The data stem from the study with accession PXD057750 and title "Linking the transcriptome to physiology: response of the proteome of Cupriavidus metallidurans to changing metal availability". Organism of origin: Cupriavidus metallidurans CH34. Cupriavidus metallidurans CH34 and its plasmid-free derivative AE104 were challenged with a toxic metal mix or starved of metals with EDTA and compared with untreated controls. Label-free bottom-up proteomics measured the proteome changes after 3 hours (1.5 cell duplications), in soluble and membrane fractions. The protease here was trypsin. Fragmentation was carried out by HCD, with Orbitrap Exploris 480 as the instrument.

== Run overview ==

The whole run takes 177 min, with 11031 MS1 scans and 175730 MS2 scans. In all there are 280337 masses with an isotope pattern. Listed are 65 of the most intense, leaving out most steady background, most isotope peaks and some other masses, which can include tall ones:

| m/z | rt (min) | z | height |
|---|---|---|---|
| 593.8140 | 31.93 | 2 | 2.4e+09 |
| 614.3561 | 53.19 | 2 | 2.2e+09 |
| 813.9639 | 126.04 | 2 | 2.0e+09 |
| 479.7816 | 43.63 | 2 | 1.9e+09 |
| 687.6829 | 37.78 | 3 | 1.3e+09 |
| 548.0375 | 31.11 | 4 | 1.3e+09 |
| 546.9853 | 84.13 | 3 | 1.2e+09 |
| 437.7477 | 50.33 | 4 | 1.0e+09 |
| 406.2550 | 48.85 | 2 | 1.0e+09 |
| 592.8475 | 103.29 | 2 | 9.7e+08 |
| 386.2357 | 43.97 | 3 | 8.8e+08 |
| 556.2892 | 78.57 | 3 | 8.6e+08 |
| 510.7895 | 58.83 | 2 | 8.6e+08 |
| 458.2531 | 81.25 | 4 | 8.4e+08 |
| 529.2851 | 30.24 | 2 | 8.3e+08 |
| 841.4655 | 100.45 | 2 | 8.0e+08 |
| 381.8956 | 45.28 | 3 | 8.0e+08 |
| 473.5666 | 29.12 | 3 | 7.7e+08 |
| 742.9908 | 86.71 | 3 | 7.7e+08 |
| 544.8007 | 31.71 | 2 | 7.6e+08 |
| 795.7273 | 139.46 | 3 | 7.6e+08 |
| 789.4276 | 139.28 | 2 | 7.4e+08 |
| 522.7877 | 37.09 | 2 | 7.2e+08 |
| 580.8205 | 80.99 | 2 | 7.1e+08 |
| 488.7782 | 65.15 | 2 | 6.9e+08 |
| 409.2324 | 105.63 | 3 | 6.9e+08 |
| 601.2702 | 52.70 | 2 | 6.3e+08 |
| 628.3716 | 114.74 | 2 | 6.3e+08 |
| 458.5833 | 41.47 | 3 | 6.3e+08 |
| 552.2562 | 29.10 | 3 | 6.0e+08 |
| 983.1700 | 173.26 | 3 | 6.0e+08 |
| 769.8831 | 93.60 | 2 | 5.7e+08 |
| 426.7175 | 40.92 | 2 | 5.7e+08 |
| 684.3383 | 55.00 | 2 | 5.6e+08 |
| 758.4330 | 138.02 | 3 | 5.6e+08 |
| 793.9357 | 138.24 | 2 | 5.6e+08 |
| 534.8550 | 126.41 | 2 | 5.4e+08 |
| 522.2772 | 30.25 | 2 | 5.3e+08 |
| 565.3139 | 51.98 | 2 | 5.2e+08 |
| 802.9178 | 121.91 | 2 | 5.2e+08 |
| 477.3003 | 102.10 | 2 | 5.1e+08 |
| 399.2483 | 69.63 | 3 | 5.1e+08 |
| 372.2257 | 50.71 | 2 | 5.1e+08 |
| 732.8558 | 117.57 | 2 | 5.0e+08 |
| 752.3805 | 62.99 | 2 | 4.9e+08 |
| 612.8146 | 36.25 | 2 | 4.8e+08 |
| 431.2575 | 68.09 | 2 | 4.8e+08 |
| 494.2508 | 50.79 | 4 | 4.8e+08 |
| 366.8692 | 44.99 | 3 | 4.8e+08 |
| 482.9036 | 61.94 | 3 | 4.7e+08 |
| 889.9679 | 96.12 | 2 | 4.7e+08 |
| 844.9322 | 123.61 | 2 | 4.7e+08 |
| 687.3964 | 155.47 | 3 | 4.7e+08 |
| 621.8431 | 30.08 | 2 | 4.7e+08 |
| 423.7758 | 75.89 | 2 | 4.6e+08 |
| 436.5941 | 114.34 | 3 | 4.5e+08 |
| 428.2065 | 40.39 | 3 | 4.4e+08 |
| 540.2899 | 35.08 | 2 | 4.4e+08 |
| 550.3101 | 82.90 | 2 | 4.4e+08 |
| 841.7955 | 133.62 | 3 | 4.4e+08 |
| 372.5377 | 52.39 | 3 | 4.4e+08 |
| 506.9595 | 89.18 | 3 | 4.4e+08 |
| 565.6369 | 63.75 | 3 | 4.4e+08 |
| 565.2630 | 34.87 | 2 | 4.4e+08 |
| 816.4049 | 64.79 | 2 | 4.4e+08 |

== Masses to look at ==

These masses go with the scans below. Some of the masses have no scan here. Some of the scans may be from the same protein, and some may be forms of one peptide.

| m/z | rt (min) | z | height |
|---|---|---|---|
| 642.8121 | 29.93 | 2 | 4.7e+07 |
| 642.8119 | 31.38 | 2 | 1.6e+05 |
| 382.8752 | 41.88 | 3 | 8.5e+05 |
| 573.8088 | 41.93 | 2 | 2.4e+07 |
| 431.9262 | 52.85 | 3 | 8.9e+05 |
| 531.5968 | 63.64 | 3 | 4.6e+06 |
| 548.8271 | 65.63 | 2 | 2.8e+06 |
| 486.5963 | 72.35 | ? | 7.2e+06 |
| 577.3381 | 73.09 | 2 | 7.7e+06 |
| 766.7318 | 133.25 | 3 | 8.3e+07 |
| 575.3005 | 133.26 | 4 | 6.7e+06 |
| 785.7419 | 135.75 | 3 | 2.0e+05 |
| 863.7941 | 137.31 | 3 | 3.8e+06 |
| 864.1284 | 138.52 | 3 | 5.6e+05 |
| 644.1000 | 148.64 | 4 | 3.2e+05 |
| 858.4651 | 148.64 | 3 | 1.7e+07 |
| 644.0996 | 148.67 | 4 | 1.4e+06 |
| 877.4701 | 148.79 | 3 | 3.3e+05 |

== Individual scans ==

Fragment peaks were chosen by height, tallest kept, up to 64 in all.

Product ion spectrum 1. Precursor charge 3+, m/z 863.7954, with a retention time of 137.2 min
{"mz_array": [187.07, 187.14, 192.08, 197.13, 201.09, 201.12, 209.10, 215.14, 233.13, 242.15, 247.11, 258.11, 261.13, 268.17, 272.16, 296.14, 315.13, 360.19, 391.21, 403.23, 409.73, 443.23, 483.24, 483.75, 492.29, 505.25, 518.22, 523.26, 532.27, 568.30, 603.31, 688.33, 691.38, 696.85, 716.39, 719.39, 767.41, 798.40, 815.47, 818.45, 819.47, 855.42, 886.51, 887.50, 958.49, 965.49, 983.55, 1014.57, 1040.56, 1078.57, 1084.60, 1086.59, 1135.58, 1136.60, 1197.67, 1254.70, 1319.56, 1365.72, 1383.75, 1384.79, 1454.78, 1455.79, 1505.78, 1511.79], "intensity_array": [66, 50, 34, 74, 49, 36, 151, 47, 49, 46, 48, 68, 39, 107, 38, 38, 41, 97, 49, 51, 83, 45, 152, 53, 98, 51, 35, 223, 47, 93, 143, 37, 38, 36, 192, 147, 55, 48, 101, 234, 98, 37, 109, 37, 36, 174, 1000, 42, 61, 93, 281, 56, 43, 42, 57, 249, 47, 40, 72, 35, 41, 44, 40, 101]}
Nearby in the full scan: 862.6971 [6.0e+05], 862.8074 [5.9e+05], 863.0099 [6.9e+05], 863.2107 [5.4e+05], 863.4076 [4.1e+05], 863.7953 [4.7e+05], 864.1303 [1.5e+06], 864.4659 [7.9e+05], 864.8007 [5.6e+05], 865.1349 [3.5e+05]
First choice: AHSLNPVVM[+15.9949]IGAEGLTPAVLAEIDR (confidence 0.99)
Source protein: RNA-binding protein, containing KH domain (Rmet_2190, Q1LLA7)
Ions assigned: y9+ 983.55, y10+ 1084.60, y12+ 1254.70, b8+ 818.45, b5+ 523.26, y6+ 716.39, b9+ 965.49, b9++ 483.24, b2+ 209.10, b7+ 719.39, y5+ 603.31, y8+ 886.51, internal PAV 268.17, y7+ 815.47, y15+ 1511.79, y9++ 492.29, b7++ 360.19, b11++ 568.30, b10+ 1078.57, b8++ 409.73, internal PV 197.13, y13+ 1383.75, internal GAE 258.11, internal EG 187.07, y11+ 1197.67, b5-H2O+ 505.25, y3+ 403.23, internal LT-CO 187.14, b4-H2O+ 391.21, internal AE 201.09, internal M[+15.9949]I-CO 233.13, internal VM[+15.9949] 247.11, internal LT 215.14, y4+ 532.27, internal IGA 242.15, internal PVVM[+15.9949] 443.23, y14+ 13C 1455.79, b11+ 1135.58, internal GAEG 315.13, y14+ 1454.78, y13-H2O+ 1365.72, b15+ 1505.78, internal M[+15.9949]I 261.13, b3+ 296.14, internal GLT 272.16, b14-NH3++ 688.33, b14++ 696.85, internal SL 201.12

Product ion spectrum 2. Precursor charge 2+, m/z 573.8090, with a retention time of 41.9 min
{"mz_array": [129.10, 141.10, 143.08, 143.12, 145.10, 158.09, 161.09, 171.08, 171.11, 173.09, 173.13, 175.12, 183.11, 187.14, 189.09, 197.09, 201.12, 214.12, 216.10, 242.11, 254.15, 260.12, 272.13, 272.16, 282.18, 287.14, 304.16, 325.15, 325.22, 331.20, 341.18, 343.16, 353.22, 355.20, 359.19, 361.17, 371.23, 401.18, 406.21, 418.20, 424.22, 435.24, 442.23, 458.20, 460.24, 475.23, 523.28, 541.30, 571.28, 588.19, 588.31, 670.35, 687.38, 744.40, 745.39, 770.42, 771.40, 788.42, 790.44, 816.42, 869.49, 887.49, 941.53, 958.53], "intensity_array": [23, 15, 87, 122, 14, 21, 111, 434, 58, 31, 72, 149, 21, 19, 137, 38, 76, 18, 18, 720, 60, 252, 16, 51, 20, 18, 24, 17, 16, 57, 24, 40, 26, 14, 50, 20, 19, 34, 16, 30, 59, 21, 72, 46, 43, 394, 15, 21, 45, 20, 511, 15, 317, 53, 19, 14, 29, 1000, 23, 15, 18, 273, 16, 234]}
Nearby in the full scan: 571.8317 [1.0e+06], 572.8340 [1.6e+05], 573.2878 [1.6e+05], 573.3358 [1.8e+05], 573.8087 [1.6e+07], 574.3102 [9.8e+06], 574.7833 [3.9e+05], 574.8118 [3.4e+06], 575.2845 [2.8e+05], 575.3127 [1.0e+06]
First choice: STAVTVLGNER (confidence 0.99)
Source protein: RNA-binding protein, containing KH domain (Rmet_2190, Q1LLA7)
Ions assigned: y7+ 788.42, b3-H2O+ 242.11, y5+ 588.31, b2-H2O+ 171.08, y4+ 475.23, y6+ 687.38, y8+ 887.49, b3+ 260.12, y9+ 958.53, y1+ 175.12, b2+ 189.09, internal AV-CO 143.12, a2+ 161.09, internal VT 201.12, b5-H2O+ 442.23, internal VT-CO 173.13, internal TAV-H2O 254.15, internal AV 171.11, a4+ 331.20, internal TAV 272.16, b4+ 359.19, y4-NH3+ 458.20, y5-NH3+ 571.28, b5+ 460.24, y3-NH3+ 401.18, internal TA 173.09, y3+ 418.20, y7-NH3+ 771.40, b4-H2O+ 341.18, y2+ 304.16, y1-NH3+ 158.09, internal VT-H2O 183.11, y8-H2O++ 435.24, b6-H2O+ 541.30, internal AVTV 371.23, y8-H2O+ 869.49, y2-NH3+ 287.14, y6-NH3+ 670.35, y7-H2O+ 770.42, internal TA-CO 145.10

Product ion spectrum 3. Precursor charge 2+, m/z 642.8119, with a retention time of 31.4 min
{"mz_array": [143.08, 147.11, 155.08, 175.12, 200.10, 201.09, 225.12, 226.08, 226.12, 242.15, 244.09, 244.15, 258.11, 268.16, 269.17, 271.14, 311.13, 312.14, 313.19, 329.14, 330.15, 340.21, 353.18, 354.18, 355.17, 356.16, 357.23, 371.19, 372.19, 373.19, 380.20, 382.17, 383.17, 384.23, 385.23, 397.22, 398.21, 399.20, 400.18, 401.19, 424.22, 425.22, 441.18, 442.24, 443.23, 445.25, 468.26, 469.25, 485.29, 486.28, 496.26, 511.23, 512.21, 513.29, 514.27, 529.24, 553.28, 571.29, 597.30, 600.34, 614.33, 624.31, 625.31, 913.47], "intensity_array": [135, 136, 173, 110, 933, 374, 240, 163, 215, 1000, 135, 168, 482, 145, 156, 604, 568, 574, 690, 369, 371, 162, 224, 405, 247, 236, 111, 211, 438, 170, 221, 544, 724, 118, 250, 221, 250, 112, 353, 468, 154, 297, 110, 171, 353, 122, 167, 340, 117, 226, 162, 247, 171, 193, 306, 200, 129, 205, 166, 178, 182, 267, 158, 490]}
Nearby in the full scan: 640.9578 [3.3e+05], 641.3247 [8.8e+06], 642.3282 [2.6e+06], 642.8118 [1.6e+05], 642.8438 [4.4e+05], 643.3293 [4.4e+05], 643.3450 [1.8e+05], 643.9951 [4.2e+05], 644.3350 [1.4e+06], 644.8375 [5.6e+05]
First choice: ENQPEELGAAAR (confidence 0.90)
Source protein: RNA-binding protein, containing KH domain (Rmet_2190, Q1LLA7)
Ions assigned: y9+ 913.47, b2-H2O+ 226.08, b2+ 244.09, y5+ 445.25, y1+ 175.12

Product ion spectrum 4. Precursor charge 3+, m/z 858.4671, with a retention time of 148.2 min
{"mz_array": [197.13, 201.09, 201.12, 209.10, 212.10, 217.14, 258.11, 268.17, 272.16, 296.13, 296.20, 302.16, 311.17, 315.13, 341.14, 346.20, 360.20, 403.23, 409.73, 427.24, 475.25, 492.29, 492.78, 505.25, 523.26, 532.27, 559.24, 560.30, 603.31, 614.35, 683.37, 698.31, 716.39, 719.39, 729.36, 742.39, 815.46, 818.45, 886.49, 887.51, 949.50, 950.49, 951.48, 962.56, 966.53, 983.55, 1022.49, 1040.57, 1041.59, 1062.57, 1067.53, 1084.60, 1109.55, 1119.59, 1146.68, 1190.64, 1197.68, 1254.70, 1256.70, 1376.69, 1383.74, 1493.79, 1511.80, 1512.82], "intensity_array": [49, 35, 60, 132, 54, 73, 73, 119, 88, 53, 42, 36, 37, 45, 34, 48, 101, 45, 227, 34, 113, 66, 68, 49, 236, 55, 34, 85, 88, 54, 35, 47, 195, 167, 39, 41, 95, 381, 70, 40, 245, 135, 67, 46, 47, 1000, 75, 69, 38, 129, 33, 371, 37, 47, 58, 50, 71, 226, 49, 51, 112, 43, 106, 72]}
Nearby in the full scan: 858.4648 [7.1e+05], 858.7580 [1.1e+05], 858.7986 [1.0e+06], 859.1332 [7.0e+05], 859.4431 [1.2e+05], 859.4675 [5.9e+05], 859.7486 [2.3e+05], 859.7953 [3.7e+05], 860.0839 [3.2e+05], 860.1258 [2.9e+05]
Relative to scan 1, this peptide measures about 15.98 Da lighter. Recurring here: that scan's y8+, y9+, y9++, y10+, y11+, y12+, y13+ and y15+. Moved by the same mass, divided by the ion's charge: scan 1's b9+ to 949.50, b9++ to 475.25, b10+ to 1062.57, b11+ to 1119.59, b11++ to 560.30.
First choice: AHSLNPVVMIGAEGLTPAVLAEIDR (confidence 0.99)
Source protein: RNA-binding protein, containing KH domain (Rmet_2190, Q1LLA7)
Ions assigned: y9+ 983.55, b8+ 818.45, y10+ 1084.60, b9+ 949.50, b5+ 523.26, b8++ 409.73, y12+ 1254.70, y6+ 716.39, b7+ 719.39, b2+ 209.10, b10+ 1062.57, internal PAV 268.17, b9++ 475.25, y13+ 1383.74, y15+ 1511.80, b7++ 360.20, y7+ 815.46, y5+ 603.31, internal GLT 272.16, b11++ 560.30, internal GAE 258.11, y11+ 1197.68, y8+ 886.49, y9++ 492.29, internal SL 201.12, y4+ 532.27, internal NP 212.10, b3+ 296.13, b14+ 1376.69, b12+ 1190.64, b5-H2O+ 505.25, internal PV 197.13, b11+ 1119.59, y9-NH3+ 966.53, y3+ 403.23, internal GAEG 315.13, y15-H2O+ 1493.79, internal PVV 296.20, internal NPV 311.17, y5++ 302.16, internal AE 201.09, y13-H2O++ 683.37, internal PVVM 427.24

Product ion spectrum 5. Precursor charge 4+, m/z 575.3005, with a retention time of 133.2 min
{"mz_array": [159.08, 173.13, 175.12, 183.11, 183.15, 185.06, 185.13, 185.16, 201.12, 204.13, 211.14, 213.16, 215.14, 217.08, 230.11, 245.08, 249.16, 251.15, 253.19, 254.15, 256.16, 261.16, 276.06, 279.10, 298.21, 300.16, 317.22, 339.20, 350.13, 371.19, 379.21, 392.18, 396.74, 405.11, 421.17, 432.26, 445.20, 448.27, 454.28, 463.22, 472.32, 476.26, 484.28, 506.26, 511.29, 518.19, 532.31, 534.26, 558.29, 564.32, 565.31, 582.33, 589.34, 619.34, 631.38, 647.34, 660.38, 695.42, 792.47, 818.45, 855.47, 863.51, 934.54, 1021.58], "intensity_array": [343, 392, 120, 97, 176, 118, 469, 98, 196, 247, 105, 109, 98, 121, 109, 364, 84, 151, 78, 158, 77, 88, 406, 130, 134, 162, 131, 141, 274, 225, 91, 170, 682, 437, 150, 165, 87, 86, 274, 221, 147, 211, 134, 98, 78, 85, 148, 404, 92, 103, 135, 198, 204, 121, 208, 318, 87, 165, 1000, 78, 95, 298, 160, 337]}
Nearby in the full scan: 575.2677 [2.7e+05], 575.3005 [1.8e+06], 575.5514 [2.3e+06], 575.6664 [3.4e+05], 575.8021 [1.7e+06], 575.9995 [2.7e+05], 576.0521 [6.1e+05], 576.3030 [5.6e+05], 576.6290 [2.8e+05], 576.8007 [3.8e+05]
First choice: IAIYDAIC[+57.0215]DELSAAPIQHIGK (confidence 0.99)
Source protein: RNA-binding protein, containing KH domain (Rmet_2190, Q1LLA7)
Ions assigned: y7+ 792.47, y7++ 396.74, b2+ 185.13, internal C[+57.0215]DE 405.11, y10+ 1021.58, b6+ 647.34, y8+ 863.51, internal YDA 350.13, y4+ 454.28, y2+ 204.13, internal AIYD 463.22, internal PIQH 476.26, internal PIQHI 589.34, y5+ 582.33, internal IYD 392.18, y6+ 695.42, y8++ 432.26, internal DAI 300.16, y9+ 934.54, internal PIQ 339.20, y5-NH3+ 565.31, b3+ 298.21, y3+ 317.22, a6+ 619.34, internal SAA 230.11, b5-H2O+ 558.29, internal IQH 379.21, internal IC[+57.0215]DE 518.19, y10++ 511.29

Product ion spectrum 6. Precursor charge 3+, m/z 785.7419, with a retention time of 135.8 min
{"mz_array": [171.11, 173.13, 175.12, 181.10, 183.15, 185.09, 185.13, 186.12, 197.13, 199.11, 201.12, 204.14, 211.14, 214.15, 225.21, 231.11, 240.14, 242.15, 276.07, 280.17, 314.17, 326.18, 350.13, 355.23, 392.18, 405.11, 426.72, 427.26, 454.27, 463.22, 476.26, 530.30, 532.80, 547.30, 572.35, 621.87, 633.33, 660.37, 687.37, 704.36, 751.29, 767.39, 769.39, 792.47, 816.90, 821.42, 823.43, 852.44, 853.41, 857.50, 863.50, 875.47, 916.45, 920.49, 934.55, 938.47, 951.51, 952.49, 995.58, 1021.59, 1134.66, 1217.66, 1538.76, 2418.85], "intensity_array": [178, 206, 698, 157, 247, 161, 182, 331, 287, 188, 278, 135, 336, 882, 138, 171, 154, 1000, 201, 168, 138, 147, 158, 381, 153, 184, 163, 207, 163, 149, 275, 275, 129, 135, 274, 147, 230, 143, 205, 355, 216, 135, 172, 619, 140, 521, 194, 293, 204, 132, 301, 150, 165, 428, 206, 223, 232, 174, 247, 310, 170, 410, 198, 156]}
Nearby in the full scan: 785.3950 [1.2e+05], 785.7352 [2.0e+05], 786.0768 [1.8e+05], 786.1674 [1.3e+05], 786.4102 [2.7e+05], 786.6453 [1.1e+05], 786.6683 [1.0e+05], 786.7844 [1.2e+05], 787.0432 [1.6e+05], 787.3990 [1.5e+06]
Against scan 5, this peptide measures about 57.03 Da heavier. Recurring here: scan 5's y2+, y4+, y7+, y8+, y9+ and y10+. Shifted by that mass: that scan's b6+ to 704.36.
First choice: [+57.0215]-IAIYDAIC[+57.0215]DELSAAPIQHIGK (confidence 0.90)
Source protein: RNA-binding protein, containing KH domain (Rmet_2190, Q1LLA7)
Ions assigned: b2+ 242.15, a2+ 214.15, y7+ 792.47, b3+ 355.23, b6+ 704.36, y2-H2O+ 186.12, y10+ 1021.59, y8+ 863.50, internal PIQH 476.26, b5+ 633.33, y9+ 934.55, y14+ 1538.76, internal C[+57.0215]DE 405.11, b1+ 171.11, y11+ 1134.66, y4+ 454.27, internal YDA 350.13, internal AAP 240.14, internal IYD 392.18, y2+ 204.14

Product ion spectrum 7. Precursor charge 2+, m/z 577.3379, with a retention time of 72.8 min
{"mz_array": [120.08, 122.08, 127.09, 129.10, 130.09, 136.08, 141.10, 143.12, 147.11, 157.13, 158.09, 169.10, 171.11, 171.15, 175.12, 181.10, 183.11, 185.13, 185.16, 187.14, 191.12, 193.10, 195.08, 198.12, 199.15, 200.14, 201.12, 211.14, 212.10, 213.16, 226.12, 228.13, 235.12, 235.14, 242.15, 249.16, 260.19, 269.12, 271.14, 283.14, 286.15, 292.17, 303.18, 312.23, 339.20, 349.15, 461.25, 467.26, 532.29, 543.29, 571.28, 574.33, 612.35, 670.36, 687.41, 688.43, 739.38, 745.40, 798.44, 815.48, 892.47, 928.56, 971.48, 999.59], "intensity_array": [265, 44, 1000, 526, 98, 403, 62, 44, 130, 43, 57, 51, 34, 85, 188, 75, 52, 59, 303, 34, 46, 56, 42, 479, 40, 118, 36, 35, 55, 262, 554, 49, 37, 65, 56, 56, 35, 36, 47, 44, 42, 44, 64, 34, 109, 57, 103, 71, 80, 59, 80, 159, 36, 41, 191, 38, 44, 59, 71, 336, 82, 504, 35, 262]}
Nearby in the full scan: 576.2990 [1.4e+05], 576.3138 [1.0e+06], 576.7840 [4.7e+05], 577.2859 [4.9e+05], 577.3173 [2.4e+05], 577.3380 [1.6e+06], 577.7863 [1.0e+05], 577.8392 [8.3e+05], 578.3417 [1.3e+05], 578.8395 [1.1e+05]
First choice: [+57.0215]-PALQLISAQR (confidence 0.85)
Source protein: RNA-binding protein, containing KH domain (Rmet_2190, Q1LLA7)
Ions assigned: a1+ 127.09, b2+ 226.12, y8+ 928.56, a2+ 198.12, y7+ 815.48, y9+ 999.59, y6+ 687.41, y1+ 175.12, y5+ 574.33, b3+ 339.20, y4+ 461.25, b4+ 467.26, y7-NH3+ 798.44, y2+ 303.18, internal AL 185.13, y1-NH3+ 158.09, internal LQ 242.15, internal IS-H2O 183.11, internal AL-CO 157.13, y2-NH3+ 286.15, internal IS 201.12

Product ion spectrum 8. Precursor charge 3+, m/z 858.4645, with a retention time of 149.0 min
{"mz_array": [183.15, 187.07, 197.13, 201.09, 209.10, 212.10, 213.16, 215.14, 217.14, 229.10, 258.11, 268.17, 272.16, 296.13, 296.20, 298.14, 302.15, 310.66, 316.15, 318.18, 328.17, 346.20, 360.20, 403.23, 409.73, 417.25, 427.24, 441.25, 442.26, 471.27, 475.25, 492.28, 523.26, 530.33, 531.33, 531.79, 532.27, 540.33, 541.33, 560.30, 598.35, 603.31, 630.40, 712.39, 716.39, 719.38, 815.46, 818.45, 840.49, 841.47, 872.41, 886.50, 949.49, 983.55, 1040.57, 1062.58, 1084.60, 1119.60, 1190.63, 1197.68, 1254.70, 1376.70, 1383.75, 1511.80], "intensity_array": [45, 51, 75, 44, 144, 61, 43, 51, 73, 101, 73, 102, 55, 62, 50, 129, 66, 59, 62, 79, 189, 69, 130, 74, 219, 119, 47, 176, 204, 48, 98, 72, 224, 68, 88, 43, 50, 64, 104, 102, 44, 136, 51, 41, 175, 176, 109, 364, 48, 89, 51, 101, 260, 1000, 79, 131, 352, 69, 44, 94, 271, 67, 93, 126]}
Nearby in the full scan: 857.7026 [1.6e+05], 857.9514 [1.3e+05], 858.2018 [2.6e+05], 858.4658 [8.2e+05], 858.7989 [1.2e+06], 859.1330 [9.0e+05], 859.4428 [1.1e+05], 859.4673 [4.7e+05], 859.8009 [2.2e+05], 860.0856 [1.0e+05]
The same precursor as scan 4. Recurring here: that scan's y8+, y9+, y9++, y10+, y11+, y12+, y13+ and y15+.
First choice: AHSLNPVVMIGAEGLTPAVLAEIDR (confidence 0.99)
Source protein: RNA-binding protein, containing KH domain (Rmet_2190, Q1LLA7)
Ions assigned: y9+ 983.55, b8+ 818.45, y10+ 1084.60, y12+ 1254.70, b9+ 949.49, b5+ 523.26, b8++ 409.73, b7+ 719.38, y6+ 716.39, b2+ 209.10, y5+ 603.31, b10+ 1062.58, b7++ 360.20, y15+ 1511.80, y7+ 815.46, b11++ 560.30, internal PAV 268.17, y8+ 886.50, b9++ 475.25, y11+ 1197.68, y13+ 1383.75, internal PV 197.13, y3+ 403.23, internal GAE 258.11, y9++ 492.28, b11+ 1119.60, b14+ 1376.70, internal MIG 302.15, b3+ 296.13, internal NP 212.10, b6++ 310.66, internal GLT 272.16, internal EG 187.07, internal LT 215.14, y4+ 532.27, internal PVV 296.20, internal PVVM 427.24, internal AE 201.09, b12+ 1190.63, internal VL 213.16, b10++ 531.79

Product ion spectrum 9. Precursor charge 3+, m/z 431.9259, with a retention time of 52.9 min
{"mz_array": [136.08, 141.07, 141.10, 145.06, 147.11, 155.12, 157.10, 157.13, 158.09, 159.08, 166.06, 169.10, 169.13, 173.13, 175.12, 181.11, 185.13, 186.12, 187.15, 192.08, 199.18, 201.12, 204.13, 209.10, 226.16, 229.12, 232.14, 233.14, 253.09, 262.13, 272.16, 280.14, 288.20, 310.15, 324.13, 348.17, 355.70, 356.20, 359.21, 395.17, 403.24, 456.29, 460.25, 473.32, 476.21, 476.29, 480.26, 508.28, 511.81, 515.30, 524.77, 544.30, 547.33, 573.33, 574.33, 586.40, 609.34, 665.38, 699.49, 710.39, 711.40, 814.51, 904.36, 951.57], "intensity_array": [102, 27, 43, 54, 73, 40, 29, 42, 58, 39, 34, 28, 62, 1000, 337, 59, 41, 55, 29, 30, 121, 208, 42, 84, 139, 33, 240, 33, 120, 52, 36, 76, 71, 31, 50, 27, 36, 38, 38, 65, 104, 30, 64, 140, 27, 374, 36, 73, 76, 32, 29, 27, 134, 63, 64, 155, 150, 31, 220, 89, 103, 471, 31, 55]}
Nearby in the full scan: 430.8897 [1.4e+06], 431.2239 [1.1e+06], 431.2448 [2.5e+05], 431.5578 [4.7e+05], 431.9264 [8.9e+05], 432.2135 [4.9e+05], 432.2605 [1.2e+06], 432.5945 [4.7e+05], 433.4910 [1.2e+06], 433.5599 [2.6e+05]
First choice: SLAAHDLIK[+57.0215]IR (confidence 0.90)
Source protein: RNA-binding protein, containing KH domain (Rmet_2190, Q1LLA7)
Ions assigned: a2+ 173.13, y6+ 814.51, y7++ 476.29, y1+ 175.12, y5+ 699.49, b2+ 201.12, y4+ 586.40, y3+ 473.32, y9++ 547.33, internal HD 253.09, internal AH 209.10, y8++ 511.81, internal AAH 280.14, y2+ 288.20, internal AAHD 395.17, internal AH-CO 181.11, y1-NH3+ 158.09, y7+ 951.57, internal AHD 324.13, internal LA-CO 157.13, internal LA 185.13, b5+ 480.26, b3+ 272.16, y3-NH3+ 456.29

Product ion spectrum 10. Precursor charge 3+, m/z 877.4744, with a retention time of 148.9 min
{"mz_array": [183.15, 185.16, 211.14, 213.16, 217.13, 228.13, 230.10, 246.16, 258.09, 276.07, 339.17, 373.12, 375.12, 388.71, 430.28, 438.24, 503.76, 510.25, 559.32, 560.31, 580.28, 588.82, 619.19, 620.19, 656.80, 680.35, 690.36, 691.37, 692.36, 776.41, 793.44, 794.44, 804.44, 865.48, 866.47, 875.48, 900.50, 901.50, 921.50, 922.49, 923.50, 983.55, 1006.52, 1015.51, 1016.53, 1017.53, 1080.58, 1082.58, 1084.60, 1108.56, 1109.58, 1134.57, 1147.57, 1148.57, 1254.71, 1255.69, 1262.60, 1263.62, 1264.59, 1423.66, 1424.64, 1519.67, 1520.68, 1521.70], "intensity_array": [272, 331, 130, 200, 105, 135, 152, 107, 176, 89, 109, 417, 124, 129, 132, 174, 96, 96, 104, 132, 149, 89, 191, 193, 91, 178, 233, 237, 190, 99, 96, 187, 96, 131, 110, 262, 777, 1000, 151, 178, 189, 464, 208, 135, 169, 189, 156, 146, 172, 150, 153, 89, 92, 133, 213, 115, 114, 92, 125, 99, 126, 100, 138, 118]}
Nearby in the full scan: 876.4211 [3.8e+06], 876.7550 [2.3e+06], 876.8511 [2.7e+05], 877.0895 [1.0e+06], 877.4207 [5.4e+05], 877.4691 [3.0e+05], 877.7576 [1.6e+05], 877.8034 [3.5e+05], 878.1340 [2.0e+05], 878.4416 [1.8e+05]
First choice: AH[+57.0215]SLNPVVMIGAEGLTPAVLAEIDR (confidence 0.20) or [+57.0215]-AHSLNPVVMIGAEGLTPAVLAEIDR (confidence 0.15)
The peaks do not settle the modification site.
Source protein: RNA-binding protein, containing KH domain (Rmet_2190, Q1LLA7), if the peptide is right
Ions assigned for the leading candidate: y9+ 983.55, b8+ 875.48, y12+ 1254.71, b9+ 1006.52, b8++ 438.24, y10+ 1084.60, b5+ 580.28, b10++ 560.31, b7++ 388.71, b6++ 339.17, b7+ 776.41, b9++ 503.76, y16-NH3++ 804.44, b11++ 588.82

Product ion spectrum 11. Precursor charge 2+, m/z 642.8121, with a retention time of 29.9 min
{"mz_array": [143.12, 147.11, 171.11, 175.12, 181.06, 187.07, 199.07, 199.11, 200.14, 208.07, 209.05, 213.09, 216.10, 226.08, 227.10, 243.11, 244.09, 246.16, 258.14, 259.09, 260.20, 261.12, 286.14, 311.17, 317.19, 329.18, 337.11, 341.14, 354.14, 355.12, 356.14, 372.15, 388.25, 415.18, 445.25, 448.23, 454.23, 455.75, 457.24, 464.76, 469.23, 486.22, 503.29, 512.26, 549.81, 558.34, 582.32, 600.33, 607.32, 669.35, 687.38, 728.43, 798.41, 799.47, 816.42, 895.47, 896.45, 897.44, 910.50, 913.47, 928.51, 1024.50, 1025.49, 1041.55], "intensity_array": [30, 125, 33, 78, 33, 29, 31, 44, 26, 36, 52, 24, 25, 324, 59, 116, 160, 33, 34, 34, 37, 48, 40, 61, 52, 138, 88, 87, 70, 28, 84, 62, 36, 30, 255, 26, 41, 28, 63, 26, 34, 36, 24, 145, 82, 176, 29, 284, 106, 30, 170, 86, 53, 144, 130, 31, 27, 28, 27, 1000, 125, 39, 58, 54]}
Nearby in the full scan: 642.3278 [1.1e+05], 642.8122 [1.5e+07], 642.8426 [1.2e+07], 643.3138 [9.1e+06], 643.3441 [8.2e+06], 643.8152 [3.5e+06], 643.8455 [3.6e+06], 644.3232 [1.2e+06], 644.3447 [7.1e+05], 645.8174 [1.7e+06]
The same precursor as scan 3. Recurring here: that scan's b2+, y1+, y5+ and y9+.
First choice: ENQPEELGAAAR (confidence 0.99)
Source protein: RNA-binding protein, containing KH domain (Rmet_2190, Q1LLA7)
Ions assigned: y9+ 913.47, b2-H2O+ 226.08, y5+ 445.25, y6+ 558.34, y7+ 687.38, b2+ 244.09, y10-H2O++ 512.26, y8+ 816.42, internal NQ 243.11, internal PEE 356.14, y1+ 175.12, b3-H2O+ 354.14, y9++ 457.24, b3+ 372.15, y8-H2O+ 798.41, y3+ 317.19, y10-NH3+ 1024.50, internal PEEL 469.23, internal EE 259.09, internal LG 171.11, y2+ 246.16, y9-H2O+ 895.47, internal LG-CO 143.12, b3-NH3+ 355.12, y9-NH3+ 896.45, y9-H2O++ 448.23, a2+ 216.10

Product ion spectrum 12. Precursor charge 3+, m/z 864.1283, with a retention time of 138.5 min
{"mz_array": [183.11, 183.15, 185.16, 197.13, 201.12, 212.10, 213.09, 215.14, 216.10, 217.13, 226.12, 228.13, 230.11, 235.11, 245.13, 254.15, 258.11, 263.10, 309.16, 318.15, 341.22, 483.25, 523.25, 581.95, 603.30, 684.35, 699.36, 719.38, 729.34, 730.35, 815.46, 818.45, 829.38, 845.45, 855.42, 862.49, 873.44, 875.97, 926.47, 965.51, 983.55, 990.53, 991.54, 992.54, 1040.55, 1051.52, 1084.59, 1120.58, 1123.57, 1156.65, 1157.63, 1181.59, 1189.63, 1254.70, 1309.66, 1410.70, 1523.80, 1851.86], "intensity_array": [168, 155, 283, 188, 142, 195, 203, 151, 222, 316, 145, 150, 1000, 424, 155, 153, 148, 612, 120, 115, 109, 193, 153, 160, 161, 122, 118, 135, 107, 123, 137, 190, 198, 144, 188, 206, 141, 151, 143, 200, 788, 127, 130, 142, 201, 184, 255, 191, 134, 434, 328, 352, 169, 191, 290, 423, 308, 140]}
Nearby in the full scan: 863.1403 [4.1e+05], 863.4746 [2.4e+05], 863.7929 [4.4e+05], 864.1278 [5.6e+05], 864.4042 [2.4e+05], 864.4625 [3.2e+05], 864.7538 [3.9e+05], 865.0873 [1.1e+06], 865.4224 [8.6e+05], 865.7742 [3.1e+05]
First choice: AHSLNPVVM[+15.9949]IGAEGLTPAVLAEIDR via the M+1 peak (confidence 0.90)
Source protein: RNA-binding protein, containing KH domain (Rmet_2190, Q1LLA7)
Ions assigned: y9+ 983.55, y10+ 1084.59, b9+ 965.51, b9++ 483.25, y12+ 1254.70, b8+ 818.45, y5+ 603.30, b5+ 523.25, y7+ 815.46, b7+ 719.38, y6-NH3+ 699.36

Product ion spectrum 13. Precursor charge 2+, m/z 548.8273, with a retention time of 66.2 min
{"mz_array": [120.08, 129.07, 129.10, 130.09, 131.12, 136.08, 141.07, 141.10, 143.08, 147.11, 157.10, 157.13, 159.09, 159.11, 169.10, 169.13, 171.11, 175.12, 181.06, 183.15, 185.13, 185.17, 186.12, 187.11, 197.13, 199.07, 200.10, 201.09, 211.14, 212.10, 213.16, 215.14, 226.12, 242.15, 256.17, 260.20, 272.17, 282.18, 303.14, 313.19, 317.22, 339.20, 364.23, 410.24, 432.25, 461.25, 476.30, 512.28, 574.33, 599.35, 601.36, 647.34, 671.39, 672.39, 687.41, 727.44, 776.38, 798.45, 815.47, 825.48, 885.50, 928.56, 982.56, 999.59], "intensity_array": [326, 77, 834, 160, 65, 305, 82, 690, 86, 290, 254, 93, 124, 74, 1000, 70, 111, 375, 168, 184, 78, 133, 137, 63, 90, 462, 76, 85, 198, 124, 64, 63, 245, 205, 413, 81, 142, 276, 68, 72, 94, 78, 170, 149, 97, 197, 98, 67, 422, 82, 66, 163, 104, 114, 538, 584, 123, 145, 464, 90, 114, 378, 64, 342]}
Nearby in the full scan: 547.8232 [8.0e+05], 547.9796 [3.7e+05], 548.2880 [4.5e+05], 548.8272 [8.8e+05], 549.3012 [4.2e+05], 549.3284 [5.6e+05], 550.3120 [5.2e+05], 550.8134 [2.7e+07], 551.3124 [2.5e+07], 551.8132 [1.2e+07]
Relative to scan 7, the neutral mass is about 57.02 Da lighter. Shared peaks include scan 7's y1+, y4+, y5+, y6+, y7+, y8+ and y9+. Moved by the same mass: that scan's b2+ to 169.10, b3+ to 282.18, b4+ to 410.24.
First choice: PALQLISAQR (confidence 0.99)
Source protein: RNA-binding protein, containing KH domain (Rmet_2190, Q1LLA7)
Ions assigned: b2+ 169.10, a2+ 141.10, y6+ 687.41, y7+ 815.47, y5+ 574.33, y8+ 928.56, y1+ 175.12, y9+ 999.59, b3+ 282.18, y4+ 461.25, b4+ 410.24, y7-NH3+ 798.45, internal ALQ 313.19, y9-NH3+ 982.56

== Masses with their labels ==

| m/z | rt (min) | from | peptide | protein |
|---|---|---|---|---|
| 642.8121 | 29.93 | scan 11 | ENQPEELGAAAR | RNA-binding protein, containing KH domain (Q1LLA7) |
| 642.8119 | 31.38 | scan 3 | ENQPEELGAAAR | RNA-binding protein, containing KH domain (Q1LLA7) |
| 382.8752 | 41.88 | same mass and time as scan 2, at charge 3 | STAVTVLGNER | RNA-binding protein, containing KH domain (Q1LLA7) |
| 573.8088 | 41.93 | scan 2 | STAVTVLGNER | RNA-binding protein, containing KH domain (Q1LLA7) |
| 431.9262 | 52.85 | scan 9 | SLAAHDLIK[+57.0215]IR | RNA-binding protein, containing KH domain (Q1LLA7) |
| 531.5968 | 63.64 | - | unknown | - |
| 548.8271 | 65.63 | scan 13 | PALQLISAQR | RNA-binding protein, containing KH domain (Q1LLA7) |
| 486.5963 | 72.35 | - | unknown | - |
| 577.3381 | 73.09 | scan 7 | [+57.0215]-PALQLISAQR | RNA-binding protein, containing KH domain (Q1LLA7) |
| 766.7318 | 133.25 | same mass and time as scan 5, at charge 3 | IAIYDAIC[+57.0215]DELSAAPIQHIGK | RNA-binding protein, containing KH domain (Q1LLA7) |
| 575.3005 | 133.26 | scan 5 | IAIYDAIC[+57.0215]DELSAAPIQHIGK | RNA-binding protein, containing KH domain (Q1LLA7) |
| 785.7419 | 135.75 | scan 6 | [+57.0215]-IAIYDAIC[+57.0215]DELSAAPIQHIGK | RNA-binding protein, containing KH domain (Q1LLA7) |
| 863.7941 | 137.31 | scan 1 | AHSLNPVVM[+15.9949]IGAEGLTPAVLAEIDR | RNA-binding protein, containing KH domain (Q1LLA7) |
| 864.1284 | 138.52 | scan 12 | AHSLNPVVM[+15.9949]IGAEGLTPAVLAEIDR via the M+1 peak | RNA-binding protein, containing KH domain (Q1LLA7) |
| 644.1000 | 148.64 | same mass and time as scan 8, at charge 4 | AHSLNPVVMIGAEGLTPAVLAEIDR | RNA-binding protein, containing KH domain (Q1LLA7) |
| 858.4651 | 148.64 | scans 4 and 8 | AHSLNPVVMIGAEGLTPAVLAEIDR | RNA-binding protein, containing KH domain (Q1LLA7) |
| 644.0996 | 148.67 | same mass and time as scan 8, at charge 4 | AHSLNPVVMIGAEGLTPAVLAEIDR | RNA-binding protein, containing KH domain (Q1LLA7) |
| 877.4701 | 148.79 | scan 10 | AH[+57.0215]SLNPVVMIGAEGLTPAVLAEIDR (only a guess) | RNA-binding protein, containing KH domain (Q1LLA7), if the peptide is right |

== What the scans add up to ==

- Scans 1, 2, 3, 4, 5, 6, 7, 8, 9, 11, 12 and 13: 6 peptides of RNA-binding protein, containing KH domain (Rmet_2190, Q1LLA7). These scans cover residues 2-11, 18-53, 63-83, 97-108 and 136-146 of its 169 residues. Scan 10 may belong here too.